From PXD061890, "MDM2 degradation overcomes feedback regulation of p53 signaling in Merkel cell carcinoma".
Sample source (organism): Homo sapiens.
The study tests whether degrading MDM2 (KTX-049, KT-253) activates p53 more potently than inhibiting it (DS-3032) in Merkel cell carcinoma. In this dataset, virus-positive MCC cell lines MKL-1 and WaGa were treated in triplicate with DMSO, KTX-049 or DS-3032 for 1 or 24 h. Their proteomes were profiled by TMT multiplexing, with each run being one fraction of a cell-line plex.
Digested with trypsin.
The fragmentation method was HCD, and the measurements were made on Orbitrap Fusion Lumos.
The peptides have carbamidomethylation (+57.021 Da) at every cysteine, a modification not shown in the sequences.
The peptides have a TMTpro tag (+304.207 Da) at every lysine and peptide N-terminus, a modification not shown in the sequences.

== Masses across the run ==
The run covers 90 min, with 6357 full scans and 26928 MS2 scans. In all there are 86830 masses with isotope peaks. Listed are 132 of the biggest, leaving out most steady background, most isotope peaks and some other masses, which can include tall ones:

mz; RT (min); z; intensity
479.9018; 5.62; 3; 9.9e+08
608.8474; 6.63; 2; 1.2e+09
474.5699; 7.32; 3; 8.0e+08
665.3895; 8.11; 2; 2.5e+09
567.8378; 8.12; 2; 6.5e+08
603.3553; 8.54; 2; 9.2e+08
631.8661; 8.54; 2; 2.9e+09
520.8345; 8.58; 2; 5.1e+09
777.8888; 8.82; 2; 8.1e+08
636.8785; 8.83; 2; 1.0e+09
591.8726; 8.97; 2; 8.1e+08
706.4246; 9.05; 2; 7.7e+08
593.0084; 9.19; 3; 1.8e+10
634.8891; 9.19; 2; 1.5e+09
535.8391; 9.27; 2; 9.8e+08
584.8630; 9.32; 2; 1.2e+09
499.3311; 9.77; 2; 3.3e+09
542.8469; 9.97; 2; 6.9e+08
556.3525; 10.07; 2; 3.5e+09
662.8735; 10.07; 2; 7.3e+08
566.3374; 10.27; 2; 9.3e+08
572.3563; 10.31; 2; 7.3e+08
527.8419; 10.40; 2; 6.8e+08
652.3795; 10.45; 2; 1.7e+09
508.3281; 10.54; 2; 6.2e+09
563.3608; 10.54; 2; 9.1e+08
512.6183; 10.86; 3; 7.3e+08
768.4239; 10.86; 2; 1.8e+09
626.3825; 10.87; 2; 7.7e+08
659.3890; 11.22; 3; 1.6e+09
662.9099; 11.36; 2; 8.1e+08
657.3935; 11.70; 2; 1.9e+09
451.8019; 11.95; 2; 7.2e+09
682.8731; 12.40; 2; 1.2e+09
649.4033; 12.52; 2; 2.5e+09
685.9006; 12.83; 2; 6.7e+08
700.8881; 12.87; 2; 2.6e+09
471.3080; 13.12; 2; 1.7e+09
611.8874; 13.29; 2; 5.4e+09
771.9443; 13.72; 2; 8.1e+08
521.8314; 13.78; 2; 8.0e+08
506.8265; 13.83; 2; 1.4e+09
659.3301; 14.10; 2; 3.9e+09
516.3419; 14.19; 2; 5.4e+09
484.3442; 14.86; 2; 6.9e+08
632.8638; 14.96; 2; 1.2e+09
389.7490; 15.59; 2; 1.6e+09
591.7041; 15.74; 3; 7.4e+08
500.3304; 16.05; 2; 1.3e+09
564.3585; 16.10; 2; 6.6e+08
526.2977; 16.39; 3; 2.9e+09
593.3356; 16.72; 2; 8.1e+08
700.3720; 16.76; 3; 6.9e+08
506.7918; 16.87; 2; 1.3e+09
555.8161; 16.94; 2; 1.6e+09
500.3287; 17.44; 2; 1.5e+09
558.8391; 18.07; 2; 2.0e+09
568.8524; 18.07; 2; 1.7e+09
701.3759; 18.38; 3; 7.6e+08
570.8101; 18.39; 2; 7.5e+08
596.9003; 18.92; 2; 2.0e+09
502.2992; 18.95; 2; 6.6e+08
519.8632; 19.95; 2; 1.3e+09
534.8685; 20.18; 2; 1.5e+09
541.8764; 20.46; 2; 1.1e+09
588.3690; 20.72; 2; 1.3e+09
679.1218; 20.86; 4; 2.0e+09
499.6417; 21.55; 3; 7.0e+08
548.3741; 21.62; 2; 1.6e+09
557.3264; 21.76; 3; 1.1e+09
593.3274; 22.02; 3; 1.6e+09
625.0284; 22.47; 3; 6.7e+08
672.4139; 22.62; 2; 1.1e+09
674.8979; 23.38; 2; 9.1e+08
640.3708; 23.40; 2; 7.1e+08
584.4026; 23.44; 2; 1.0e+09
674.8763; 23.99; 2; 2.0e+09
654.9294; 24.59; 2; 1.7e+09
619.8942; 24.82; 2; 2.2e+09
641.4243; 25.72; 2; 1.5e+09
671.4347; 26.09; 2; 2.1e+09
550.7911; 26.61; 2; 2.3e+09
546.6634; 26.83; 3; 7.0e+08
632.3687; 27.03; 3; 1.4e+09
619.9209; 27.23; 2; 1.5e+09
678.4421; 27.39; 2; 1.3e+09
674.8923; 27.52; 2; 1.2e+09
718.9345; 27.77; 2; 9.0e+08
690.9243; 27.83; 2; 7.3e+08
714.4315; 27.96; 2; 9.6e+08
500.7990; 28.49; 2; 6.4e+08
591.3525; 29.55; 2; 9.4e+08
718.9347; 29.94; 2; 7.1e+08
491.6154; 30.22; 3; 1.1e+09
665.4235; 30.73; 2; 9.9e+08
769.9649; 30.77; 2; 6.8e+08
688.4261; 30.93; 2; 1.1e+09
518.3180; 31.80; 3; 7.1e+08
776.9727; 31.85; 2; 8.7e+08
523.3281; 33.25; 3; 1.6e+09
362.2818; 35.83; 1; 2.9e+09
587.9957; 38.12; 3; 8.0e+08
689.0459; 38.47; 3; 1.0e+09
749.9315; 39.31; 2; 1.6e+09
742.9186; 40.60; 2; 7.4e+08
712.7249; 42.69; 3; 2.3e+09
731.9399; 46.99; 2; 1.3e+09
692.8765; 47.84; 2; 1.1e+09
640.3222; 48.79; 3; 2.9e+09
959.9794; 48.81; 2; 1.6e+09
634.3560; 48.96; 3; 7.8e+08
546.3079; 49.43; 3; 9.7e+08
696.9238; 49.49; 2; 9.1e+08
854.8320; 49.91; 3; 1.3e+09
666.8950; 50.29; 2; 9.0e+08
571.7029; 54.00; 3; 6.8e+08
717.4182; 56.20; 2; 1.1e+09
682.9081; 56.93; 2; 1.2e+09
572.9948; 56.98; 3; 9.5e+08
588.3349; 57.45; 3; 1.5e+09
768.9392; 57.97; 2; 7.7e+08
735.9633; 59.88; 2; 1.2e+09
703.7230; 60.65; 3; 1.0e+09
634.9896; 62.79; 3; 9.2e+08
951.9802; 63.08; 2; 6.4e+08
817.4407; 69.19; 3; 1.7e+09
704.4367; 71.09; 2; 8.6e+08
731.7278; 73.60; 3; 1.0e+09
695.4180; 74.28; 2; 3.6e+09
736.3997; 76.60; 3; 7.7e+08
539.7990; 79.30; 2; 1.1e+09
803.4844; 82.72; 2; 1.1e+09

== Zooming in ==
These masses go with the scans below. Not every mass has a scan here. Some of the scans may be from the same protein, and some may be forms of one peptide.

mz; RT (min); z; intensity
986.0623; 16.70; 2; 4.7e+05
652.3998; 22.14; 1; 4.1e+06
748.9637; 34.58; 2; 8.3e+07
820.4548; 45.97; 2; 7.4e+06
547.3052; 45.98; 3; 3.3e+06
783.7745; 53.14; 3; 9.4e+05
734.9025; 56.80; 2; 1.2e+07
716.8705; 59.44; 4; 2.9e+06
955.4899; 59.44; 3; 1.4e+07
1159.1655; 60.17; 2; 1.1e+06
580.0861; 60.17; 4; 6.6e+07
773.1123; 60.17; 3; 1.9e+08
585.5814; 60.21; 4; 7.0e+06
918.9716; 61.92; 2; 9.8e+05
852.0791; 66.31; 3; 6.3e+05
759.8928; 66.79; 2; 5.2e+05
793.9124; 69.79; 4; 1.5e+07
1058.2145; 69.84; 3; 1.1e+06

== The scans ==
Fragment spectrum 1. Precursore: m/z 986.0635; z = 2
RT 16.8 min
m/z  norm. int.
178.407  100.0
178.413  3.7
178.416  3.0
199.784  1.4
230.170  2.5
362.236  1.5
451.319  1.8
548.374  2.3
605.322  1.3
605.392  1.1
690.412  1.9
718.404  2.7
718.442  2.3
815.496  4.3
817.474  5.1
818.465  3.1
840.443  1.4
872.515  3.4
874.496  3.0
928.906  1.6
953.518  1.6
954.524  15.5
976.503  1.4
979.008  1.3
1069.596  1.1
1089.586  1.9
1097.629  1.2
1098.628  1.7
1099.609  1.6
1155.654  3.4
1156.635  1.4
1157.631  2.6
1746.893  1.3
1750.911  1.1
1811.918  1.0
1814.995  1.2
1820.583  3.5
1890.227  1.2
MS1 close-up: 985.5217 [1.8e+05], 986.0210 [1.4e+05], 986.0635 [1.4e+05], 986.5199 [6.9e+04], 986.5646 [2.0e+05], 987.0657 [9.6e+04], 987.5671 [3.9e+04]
Interpretation: GEGGIVGPQGPP(ox)GPK, probability 0.75
Source protein: Collagen alpha-1(VIII) chain (COL8A1, P27658), if the peptide is right
Matched peaks:
m/z 451.319: y1+
m/z 548.374: y2+
m/z 605.392: y3+
m/z 718.442: y4+
m/z 815.496: y5+
m/z 872.515: y6+
m/z 1097.629: y8+
m/z 362.236: b1+
m/z 605.322: b4+
m/z 718.404: b5+
m/z 817.474: b6+
m/z 874.496: b7+
m/z 1099.609: b9+
m/z 1156.635: b10+
m/z 690.412: a5+

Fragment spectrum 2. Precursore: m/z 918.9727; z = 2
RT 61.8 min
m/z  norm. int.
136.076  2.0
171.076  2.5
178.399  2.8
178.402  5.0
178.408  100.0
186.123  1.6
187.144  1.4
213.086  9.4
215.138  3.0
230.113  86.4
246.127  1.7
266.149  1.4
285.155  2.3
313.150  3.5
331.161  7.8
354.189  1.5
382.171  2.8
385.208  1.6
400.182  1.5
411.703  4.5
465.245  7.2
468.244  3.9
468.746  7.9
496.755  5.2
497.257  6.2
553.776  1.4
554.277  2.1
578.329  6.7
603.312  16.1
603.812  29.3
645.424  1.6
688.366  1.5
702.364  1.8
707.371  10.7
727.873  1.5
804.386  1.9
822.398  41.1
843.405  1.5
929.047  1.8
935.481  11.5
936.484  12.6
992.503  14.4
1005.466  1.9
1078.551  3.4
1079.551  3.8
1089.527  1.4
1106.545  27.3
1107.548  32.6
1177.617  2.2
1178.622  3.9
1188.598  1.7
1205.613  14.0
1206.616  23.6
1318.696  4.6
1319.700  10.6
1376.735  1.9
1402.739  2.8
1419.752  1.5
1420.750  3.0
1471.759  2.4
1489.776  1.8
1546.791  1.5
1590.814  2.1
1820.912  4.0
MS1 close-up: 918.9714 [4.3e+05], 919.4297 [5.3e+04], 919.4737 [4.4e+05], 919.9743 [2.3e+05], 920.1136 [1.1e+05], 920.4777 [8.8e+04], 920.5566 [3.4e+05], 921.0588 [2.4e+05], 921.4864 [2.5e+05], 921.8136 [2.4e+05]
Interpretation: CLEDLGNVLTSTPN, probability 0.99
Source protein: Acyl-CoA-binding domain-containing protein 5 (ACBD5, Q5T8D3)
Matched peaks:
m/z 230.113: y2+
m/z 331.161: y3+
m/z 465.245: b1+
m/z 578.329: b2+
m/z 707.371: b3+
m/z 822.398: b4+
m/z 935.481: b5+
m/z 992.503: b6+
m/z 1106.545: b7+
m/z 1205.613: b8+
m/z 1318.696: b9+
m/z 1419.752: b10+
m/z 213.086: y2-NH3+
m/z 313.150: y3-H2O+
m/z 400.182: y4-H2O+
m/z 804.386: b4-H2O+
m/z 1089.527: b7-NH3+
m/z 1188.598: b8-NH3+
m/z 1078.551: a7+
m/z 1177.617: a8+
m/z 187.144: int LT-CO
m/z 215.138: int LT
m/z 285.155: int LGN
m/z 936.484: b5+ M+1
m/z 1079.551: a7+ M+1
m/z 1107.548: b7+ M+1

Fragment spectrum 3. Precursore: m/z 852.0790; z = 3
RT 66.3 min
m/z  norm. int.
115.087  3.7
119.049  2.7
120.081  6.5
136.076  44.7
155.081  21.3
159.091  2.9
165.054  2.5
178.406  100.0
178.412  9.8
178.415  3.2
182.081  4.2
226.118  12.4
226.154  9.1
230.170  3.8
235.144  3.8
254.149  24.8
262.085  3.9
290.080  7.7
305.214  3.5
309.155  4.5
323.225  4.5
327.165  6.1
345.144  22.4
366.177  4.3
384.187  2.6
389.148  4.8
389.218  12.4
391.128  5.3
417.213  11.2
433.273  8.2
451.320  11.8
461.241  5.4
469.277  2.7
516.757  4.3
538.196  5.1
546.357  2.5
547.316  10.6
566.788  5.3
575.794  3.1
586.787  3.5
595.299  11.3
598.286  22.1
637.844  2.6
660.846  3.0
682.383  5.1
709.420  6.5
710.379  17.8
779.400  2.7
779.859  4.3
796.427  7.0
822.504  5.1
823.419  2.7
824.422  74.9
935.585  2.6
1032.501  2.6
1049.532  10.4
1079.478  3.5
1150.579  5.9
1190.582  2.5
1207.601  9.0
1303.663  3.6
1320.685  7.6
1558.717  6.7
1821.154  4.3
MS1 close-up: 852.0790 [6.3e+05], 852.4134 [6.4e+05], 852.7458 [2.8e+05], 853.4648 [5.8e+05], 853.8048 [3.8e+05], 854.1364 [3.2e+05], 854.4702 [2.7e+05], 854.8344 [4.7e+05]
Interpretation: QNYNPQTGIFTCEVPGVYY, probability 0.99
Source protein: Collagen alpha-1(VIII) chain (COL8A1, P27658)
Matched peaks:
m/z 182.081: y1+
m/z 345.144: y2+
m/z 598.286: y5+
m/z 433.273: b1+
m/z 547.316: b2+
m/z 710.379: b3+
m/z 824.422: b4+
m/z 1049.532: b6+
m/z 1150.579: b7+
m/z 1207.601: b8+
m/z 1320.685: b9+
m/z 1032.501: b6-NH3+
m/z 1190.582: b8-NH3+
m/z 1303.663: b9-NH3+
m/z 682.383: a3+
m/z 796.427: a4+
m/z 155.081: int PG
m/z 226.118: int PQ
m/z 254.149: int VPG
m/z 262.085: int TC
m/z 290.080: int CE
m/z 309.155: int PQT-H2O
m/z 327.165: int PQT
m/z 384.187: int PQTG
m/z 389.148: int CEV
m/z 391.128: int TCE
m/z 417.213: int PGVY
m/z 538.196: int FTCE
m/z 120.081: immonium F
m/z 136.076: immonium Y
m/z 305.214: whole tag

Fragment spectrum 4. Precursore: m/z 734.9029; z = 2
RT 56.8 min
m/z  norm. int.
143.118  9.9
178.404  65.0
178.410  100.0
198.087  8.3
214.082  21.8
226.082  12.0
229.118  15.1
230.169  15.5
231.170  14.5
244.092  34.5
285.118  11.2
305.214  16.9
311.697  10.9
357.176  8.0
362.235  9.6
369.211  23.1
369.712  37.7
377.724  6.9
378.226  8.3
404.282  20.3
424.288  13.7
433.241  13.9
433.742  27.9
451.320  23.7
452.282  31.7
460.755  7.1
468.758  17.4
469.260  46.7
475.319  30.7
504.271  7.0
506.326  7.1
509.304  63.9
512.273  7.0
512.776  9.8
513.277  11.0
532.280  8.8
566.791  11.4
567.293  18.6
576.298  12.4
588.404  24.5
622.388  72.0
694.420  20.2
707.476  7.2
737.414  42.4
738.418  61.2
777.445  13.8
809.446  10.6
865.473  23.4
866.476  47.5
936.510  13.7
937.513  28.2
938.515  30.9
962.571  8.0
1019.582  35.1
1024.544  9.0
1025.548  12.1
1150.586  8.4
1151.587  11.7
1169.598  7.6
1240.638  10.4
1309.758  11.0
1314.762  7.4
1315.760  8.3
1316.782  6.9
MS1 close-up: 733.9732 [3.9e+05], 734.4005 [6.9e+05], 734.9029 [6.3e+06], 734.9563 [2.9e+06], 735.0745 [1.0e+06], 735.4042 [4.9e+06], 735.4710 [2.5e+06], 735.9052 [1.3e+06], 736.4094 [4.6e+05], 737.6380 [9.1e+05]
Interpretation: GFLDQASGSAVL, probability 0.98
Source protein: Collagen alpha-1(VIII) chain (COL8A1, P27658)
Matched peaks:
m/z 231.170: y2+
m/z 362.235: b1+
m/z 509.304: b2+
m/z 622.388: b3+
m/z 737.414: b4+
m/z 865.473: b5+
m/z 936.510: b6+
m/z 305.214: whole tag

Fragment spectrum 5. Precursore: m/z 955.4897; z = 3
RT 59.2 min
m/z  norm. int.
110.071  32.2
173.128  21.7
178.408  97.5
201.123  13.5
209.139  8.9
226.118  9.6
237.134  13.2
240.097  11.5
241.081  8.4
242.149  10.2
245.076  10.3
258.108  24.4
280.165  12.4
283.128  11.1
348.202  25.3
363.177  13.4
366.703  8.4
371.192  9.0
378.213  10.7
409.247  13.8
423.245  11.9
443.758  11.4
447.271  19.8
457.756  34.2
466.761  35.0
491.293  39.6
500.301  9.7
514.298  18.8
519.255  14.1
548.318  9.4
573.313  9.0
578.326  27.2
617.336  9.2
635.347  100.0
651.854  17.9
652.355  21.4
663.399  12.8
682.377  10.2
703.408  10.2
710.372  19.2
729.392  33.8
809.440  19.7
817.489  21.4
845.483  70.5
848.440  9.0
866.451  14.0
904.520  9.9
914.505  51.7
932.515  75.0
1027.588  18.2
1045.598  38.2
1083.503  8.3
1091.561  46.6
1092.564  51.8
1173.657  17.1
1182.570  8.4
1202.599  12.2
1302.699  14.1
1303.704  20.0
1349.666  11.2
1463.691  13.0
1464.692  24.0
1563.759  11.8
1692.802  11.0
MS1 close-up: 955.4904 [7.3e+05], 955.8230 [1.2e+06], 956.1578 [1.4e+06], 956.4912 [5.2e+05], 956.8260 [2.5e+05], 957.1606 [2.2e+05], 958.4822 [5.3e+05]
Interpretation: WSGPLSLQEVDEQPQHPLHVTY, probability 0.99
Source protein: Phosphatidylethanolamine-binding protein 1 (PEBP1, P30086)
Matched peaks:
m/z 283.128: y2+
m/z 519.255: y4+
m/z 729.392: y6+
m/z 866.451: y7+
m/z 1091.561: y9+
m/z 1463.691: y12+
m/z 491.293: b1+
m/z 578.326: b2+
m/z 635.347: b3+
m/z 845.483: b5+
m/z 932.515: b6+
m/z 1045.598: b7+
m/z 1173.657: b8+
m/z 1302.699: b9+
m/z 848.440: y7-H2O+
m/z 1202.599: y10-NH3+
m/z 617.336: b3-H2O+
m/z 914.505: b6-H2O+
m/z 1027.588: b7-H2O+
m/z 817.489: a5+
m/z 904.520: a6+
m/z 173.128: int LS-CO
m/z 201.123: int LS
m/z 209.139: int HV-CO
m/z 226.118: int QP
m/z 237.134: int HV
m/z 240.097: int QE-H2O
m/z 242.149: int LQ
m/z 245.076: int DE
m/z 258.108: int QE
m/z 348.202: int HPL
m/z 363.177: int PQH
m/z 371.192: int LQE
m/z 447.271: int PLHV
m/z 548.318: int PLHVT
m/z 573.313: int PQHPL
m/z 710.372: int PQHPLH
m/z 110.071: immonium H
m/z 1092.564: y9+ M+1
m/z 1303.704: b9+ M+1

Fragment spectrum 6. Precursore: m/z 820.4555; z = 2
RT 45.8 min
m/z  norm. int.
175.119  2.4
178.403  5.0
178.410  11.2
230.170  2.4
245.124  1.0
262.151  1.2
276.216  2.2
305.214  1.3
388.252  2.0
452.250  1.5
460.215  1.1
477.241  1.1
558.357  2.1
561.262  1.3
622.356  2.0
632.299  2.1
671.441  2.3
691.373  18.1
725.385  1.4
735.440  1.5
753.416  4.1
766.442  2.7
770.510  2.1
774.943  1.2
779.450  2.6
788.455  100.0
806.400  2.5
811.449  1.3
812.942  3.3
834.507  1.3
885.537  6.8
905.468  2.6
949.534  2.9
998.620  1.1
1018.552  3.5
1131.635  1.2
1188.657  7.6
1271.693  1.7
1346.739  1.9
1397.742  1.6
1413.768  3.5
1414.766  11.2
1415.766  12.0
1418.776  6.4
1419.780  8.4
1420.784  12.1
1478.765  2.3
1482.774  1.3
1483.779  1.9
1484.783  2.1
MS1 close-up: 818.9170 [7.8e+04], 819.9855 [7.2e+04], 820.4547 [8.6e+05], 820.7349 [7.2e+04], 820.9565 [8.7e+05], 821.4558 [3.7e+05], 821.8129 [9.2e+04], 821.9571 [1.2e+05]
Interpretation: M(ox)GLLVDLTNTSR, probability 0.99
Source protein: mRNA-capping enzyme (RNGTT, O60942)
Matched peaks:
m/z 175.119: y1+
m/z 262.151: y2+
m/z 477.241: y4+
m/z 691.373: y6+
m/z 806.400: y7+
m/z 905.468: y8+
m/z 1018.552: y9+
m/z 1131.635: y10+
m/z 1188.657: y11+
m/z 452.250: b1+
m/z 622.356: b3+
m/z 735.440: b4+
m/z 834.507: b5+
m/z 949.534: b6+
m/z 245.124: y2-NH3+
m/z 460.215: y4-NH3+
m/z 561.262: y5-NH3+
m/z 558.357: b3-CH4SO+
m/z 671.441: b4-CH4SO+
m/z 770.510: b5-CH4SO+
m/z 885.537: b6-CH4SO+
m/z 998.620: b7-CH4SO+
m/z 788.455: p-CH4SO++
m/z 811.449: p-H2O++
m/z 305.214: whole tag

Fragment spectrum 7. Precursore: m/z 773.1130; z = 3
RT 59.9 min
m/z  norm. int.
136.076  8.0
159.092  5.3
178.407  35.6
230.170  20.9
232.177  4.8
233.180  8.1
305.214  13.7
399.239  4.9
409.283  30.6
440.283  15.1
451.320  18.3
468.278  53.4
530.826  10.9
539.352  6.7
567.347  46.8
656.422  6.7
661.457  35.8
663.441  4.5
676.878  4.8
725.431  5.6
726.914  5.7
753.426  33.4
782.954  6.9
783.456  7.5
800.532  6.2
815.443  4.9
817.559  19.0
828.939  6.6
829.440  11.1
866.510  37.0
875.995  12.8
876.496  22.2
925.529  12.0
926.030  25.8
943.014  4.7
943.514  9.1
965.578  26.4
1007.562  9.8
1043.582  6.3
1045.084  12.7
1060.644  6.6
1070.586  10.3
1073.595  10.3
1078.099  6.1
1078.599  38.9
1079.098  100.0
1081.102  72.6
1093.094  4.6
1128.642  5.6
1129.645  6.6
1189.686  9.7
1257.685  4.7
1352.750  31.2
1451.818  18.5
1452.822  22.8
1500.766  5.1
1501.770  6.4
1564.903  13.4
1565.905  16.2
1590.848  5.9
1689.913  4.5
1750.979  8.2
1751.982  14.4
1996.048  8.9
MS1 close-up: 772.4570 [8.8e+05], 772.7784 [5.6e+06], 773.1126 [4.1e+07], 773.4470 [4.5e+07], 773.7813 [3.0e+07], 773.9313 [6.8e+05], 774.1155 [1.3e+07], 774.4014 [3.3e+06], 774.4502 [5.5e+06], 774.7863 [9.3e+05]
Interpretation: YVWLVYEQDRPLK, probability 0.99
Source protein: Phosphatidylethanolamine-binding protein 1 (PEBP1, P30086)
Matched peaks:
m/z 451.320: y1+
m/z 661.457: y3+
m/z 817.559: y4+
m/z 409.283: y4++
m/z 1060.644: y6+
m/z 530.826: y6++
m/z 1189.686: y7+
m/z 1352.750: y8+
m/z 676.878: y8++
m/z 1451.818: y9+
m/z 1564.903: y10+
m/z 782.954: y10++
m/z 1750.979: y11+
m/z 875.995: y11++
m/z 925.529: y12++
m/z 468.278: b1+
m/z 567.347: b2+
m/z 753.426: b3+
m/z 866.510: b4+
m/z 965.578: b5+
m/z 1128.642: b6+
m/z 1257.685: b7+
m/z 1500.766: b9+
m/z 828.939: b10++
m/z 800.532: y4-NH3+
m/z 440.283: a1+
m/z 539.352: a2+
m/z 725.431: a3+
m/z 399.239: int VWL
m/z 136.076: immonium Y
m/z 159.092: immonium W
m/z 305.214: whole tag
m/z 783.456: y10++ M+1
m/z 829.440: b10++ M+1
m/z 876.496: y11++ M+1
m/z 926.030: y12++ M+1
m/z 1129.645: b6+ M+1
m/z 1452.822: y9+ M+1
m/z 1501.770: b9+ M+1
m/z 1565.905: y10+ M+1
m/z 1751.982: y11+ M+1

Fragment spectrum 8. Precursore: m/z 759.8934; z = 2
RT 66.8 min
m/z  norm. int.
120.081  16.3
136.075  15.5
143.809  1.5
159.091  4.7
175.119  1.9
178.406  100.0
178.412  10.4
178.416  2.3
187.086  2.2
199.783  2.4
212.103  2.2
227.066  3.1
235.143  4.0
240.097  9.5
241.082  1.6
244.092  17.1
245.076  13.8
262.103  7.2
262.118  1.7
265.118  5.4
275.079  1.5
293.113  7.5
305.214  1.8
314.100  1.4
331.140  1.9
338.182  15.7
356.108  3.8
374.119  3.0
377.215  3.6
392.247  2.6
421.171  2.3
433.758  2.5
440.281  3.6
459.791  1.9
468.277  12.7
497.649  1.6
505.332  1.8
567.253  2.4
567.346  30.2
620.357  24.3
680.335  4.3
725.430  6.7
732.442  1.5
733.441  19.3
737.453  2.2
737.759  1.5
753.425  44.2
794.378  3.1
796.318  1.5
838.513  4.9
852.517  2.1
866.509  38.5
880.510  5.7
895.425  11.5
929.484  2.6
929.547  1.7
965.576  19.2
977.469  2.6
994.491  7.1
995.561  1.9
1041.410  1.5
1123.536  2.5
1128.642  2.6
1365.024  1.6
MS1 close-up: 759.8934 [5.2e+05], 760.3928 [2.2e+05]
Compared with scan 7, this peptide measures about 798.54 Da lighter. Recurring here: that scan's b1+, b2+, b3+, b4+, b5+ and b6+. Shifted by that mass: scan 7's y6+ to 262.103 (y2+ here).
Interpretation: YVWLVYEQD, probability 0.99
Source protein: Phosphatidylethanolamine-binding protein 1 (PEBP1, P30086)
Matched peaks:
m/z 262.103: y2+
m/z 468.277: b1+
m/z 567.346: b2+
m/z 753.425: b3+
m/z 866.509: b4+
m/z 965.576: b5+
m/z 1128.642: b6+
m/z 244.092: y2-H2O+
m/z 245.076: y2-NH3+
m/z 374.119: y3-NH3+
m/z 440.281: a1+
m/z 725.430: a3+
m/z 838.513: a4+
m/z 265.118: int YE-CO
m/z 293.113: int YE
m/z 421.171: int YEQ
m/z 136.075: immonium Y
m/z 159.091: immonium W
m/z 305.214: whole tag

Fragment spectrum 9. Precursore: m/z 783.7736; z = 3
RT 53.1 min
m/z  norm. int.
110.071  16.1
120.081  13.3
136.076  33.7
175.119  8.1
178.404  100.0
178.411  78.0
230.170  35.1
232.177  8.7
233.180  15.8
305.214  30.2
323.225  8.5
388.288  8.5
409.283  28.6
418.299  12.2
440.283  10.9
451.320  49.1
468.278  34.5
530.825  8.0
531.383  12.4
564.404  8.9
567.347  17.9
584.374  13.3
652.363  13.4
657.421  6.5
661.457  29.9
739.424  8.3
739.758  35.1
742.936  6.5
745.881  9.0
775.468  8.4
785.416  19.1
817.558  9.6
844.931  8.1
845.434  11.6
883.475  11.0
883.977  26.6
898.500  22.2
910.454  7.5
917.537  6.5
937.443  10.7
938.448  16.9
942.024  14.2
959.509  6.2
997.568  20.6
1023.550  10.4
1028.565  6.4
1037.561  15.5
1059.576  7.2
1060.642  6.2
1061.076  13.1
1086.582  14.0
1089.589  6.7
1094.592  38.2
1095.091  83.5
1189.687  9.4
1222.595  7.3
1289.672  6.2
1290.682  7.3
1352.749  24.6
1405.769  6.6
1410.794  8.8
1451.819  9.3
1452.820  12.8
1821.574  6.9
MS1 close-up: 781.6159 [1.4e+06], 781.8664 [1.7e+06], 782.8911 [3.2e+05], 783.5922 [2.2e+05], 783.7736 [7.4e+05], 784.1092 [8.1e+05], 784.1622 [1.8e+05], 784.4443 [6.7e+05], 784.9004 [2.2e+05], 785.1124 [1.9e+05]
Against scan 7, the neutral mass is about 31.98 Da heavier. The peaks in common include that scan's y3+, y4+, y4++, y6+, y6++, y7+, y8+ and y9+. Moved by the same mass, divided by the ion's charge: that scan's b3+ to 785.416, b4+ to 898.500, b5+ to 997.568, b7+ to 1289.672, b10++ to 844.931.
Interpretation: YVW(diox)LVYEQDRPLK, probability 0.90
Source protein: Phosphatidylethanolamine-binding protein 1 (PEBP1, P30086)
Matched peaks:
m/z 451.320: y1+
m/z 564.404: y2+
m/z 661.457: y3+
m/z 817.558: y4+
m/z 409.283: y4++
m/z 1060.642: y6+
m/z 530.825: y6++
m/z 1189.687: y7+
m/z 1352.749: y8+
m/z 1451.819: y9+
m/z 468.278: b1+
m/z 567.347: b2+
m/z 785.416: b3+
m/z 898.500: b4+
m/z 997.568: b5+
m/z 1289.672: b7+
m/z 844.931: b10++
m/z 883.475: y11-NH3++
m/z 440.283: a1+
m/z 136.076: immonium Y
m/z 305.214: whole tag
m/z 845.434: b10++ M+1
m/z 1290.682: b7+ M+1
m/z 1452.820: y9+ M+1

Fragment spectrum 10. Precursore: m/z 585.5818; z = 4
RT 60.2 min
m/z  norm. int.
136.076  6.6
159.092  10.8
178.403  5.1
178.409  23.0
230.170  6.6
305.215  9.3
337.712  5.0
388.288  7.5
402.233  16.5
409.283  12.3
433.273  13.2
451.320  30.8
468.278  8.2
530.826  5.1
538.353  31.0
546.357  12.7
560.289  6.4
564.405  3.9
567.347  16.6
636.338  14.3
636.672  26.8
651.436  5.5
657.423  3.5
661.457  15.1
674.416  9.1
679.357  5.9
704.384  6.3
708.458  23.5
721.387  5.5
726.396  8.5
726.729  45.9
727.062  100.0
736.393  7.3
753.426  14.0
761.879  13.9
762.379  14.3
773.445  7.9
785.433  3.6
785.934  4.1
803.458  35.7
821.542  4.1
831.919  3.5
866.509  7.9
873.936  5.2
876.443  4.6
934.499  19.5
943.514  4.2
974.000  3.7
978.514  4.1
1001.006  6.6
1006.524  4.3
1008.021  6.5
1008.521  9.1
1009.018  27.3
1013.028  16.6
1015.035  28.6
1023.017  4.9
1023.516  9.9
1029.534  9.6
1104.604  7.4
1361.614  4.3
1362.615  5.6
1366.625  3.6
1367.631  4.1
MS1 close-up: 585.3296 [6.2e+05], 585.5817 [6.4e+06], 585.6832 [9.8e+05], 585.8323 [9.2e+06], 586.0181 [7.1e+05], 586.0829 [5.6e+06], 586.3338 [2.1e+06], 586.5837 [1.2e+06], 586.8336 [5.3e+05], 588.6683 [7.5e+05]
Relative to scan 7, this peptide measures about 21.98 Da heavier. Shared peaks include scan 7's b1+, b2+, b3+, b4+, y1+, y3+, y4++ and y6++.
Interpretation: YVWLVYEQDRPLK with a sodium ion in place of a proton (+21.982 Da) (unlocalised), probability 0.90
Source protein: Phosphatidylethanolamine-binding protein 1 (PEBP1, P30086)
Matched peaks:
m/z 451.320: y1+
m/z 564.405: y2+
m/z 661.457: y3+
m/z 409.283: y4++
m/z 530.826: y6++
m/z 468.278: b1+
m/z 567.347: b2+
m/z 753.426: b3+
m/z 866.509: b4+
m/z 679.357: y8-NH3++
m/z 785.433: y10-NH3++
m/z 136.076: immonium Y
m/z 159.092: immonium W
m/z 305.215: whole tag
m/z 785.934: y10-NH3++ M+1

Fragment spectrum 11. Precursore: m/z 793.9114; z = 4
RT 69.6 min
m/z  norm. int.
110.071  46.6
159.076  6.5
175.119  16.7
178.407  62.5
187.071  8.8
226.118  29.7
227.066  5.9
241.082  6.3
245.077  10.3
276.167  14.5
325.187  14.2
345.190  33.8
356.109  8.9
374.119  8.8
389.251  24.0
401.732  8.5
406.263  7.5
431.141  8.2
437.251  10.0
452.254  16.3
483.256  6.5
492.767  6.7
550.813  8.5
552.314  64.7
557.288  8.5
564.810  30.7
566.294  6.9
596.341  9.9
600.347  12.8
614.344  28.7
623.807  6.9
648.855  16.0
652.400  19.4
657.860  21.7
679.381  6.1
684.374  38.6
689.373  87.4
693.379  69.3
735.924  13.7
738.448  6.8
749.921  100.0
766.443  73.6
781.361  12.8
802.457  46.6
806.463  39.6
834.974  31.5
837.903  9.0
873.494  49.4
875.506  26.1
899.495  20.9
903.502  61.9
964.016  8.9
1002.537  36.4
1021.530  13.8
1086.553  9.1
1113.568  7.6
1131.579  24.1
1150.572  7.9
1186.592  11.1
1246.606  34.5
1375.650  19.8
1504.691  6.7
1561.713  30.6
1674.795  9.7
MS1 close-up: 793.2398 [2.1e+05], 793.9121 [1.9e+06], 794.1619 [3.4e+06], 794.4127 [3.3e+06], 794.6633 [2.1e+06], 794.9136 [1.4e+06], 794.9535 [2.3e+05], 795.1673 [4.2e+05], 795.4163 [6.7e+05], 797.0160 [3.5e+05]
Interpretation: TFVNHPQVSALLGEEDEEALHYLTR, probability 0.99
Source protein: Protein SET (SET, Q01105)
Matched peaks:
m/z 175.119: y1+
m/z 276.167: y2+
m/z 389.251: y3+
m/z 552.314: y4+
m/z 689.373: y5+
m/z 345.190: y5++
m/z 802.457: y6+
m/z 401.732: y6++
m/z 873.494: y7+
m/z 437.251: y7++
m/z 1002.537: y8+
m/z 1131.579: y9+
m/z 566.294: y9++
m/z 1246.606: y10+
m/z 623.807: y10++
m/z 1375.650: y11+
m/z 1504.691: y12+
m/z 1561.713: y13+
m/z 781.361: y13++
m/z 1674.795: y14+
m/z 837.903: y14++
m/z 406.263: b1+
m/z 652.400: b3+
m/z 766.443: b4+
m/z 903.502: b5+
m/z 452.254: b5++
m/z 564.810: b7++
m/z 614.344: b8++
m/z 657.860: b9++
m/z 693.379: b10++
m/z 749.921: b11++
m/z 806.463: b12++
m/z 834.974: b13++
m/z 899.495: b14++
m/z 964.016: b15++
m/z 1021.530: b16++
m/z 1150.572: b18++
m/z 492.767: y8-H2O++
m/z 1113.568: y9-H2O+
m/z 557.288: y9-H2O++
m/z 648.855: b9-H2O++
m/z 684.374: b10-H2O++
m/z 738.448: a4+
m/z 875.506: a5+
m/z 159.076: int SA
m/z 187.071: int GE
m/z 226.118: int PQ
m/z 227.066: int ED-H2O
m/z 245.077: int ED
m/z 325.187: int PQV
m/z 356.109: int EED-H2O
m/z 374.119: int EED
m/z 431.141: int GEED
m/z 483.256: int PQVSA
m/z 596.341: int PQVSAL
m/z 110.071: immonium H

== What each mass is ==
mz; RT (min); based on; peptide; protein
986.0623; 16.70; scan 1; GEGGIVGPQGPP(ox)GPK (uncertain); COL8A1, if the peptide is right
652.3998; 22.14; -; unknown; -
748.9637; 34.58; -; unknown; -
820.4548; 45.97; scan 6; M(ox)GLLVDLTNTSR; RNGTT
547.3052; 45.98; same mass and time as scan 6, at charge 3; M(ox)GLLVDLTNTSR; RNGTT
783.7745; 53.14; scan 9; YVW(diox)LVYEQDRPLK; PEBP1
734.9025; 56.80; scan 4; GFLDQASGSAVL; COL8A1
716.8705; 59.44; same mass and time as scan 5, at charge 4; WSGPLSLQEVDEQPQHPLHVTY; PEBP1
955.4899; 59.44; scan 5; WSGPLSLQEVDEQPQHPLHVTY; PEBP1
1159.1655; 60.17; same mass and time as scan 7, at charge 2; YVWLVYEQDRPLK; PEBP1
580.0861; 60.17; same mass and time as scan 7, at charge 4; YVWLVYEQDRPLK; PEBP1
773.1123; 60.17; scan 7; YVWLVYEQDRPLK; PEBP1
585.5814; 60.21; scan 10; YVWLVYEQDRPLK, carrying a sodium ion in place of a proton (+21.982 Da) at an undetermined site; PEBP1
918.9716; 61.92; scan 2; CLEDLGNVLTSTPN; ACBD5
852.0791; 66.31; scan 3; QNYNPQTGIFTCEVPGVYY; COL8A1
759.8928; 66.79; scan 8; YVWLVYEQD; PEBP1
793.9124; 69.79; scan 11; TFVNHPQVSALLGEEDEEALHYLTR; SET
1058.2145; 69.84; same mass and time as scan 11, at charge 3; TFVNHPQVSALLGEEDEEALHYLTR; SET

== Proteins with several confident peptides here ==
- Scans 3 and 4: 2 peptides of Collagen alpha-1(VIII) chain (COL8A1, P27658). These scans cover residues 644-662 and 695-706 of its 744 residues. Scan 1 may belong here too.
- Scans 5, 7, 8, 9 and 10: 3 peptides of Phosphatidylethanolamine-binding protein 1 (PEBP1, P30086). These scans cover residues 8-29 and 120-132 of its 187 residues.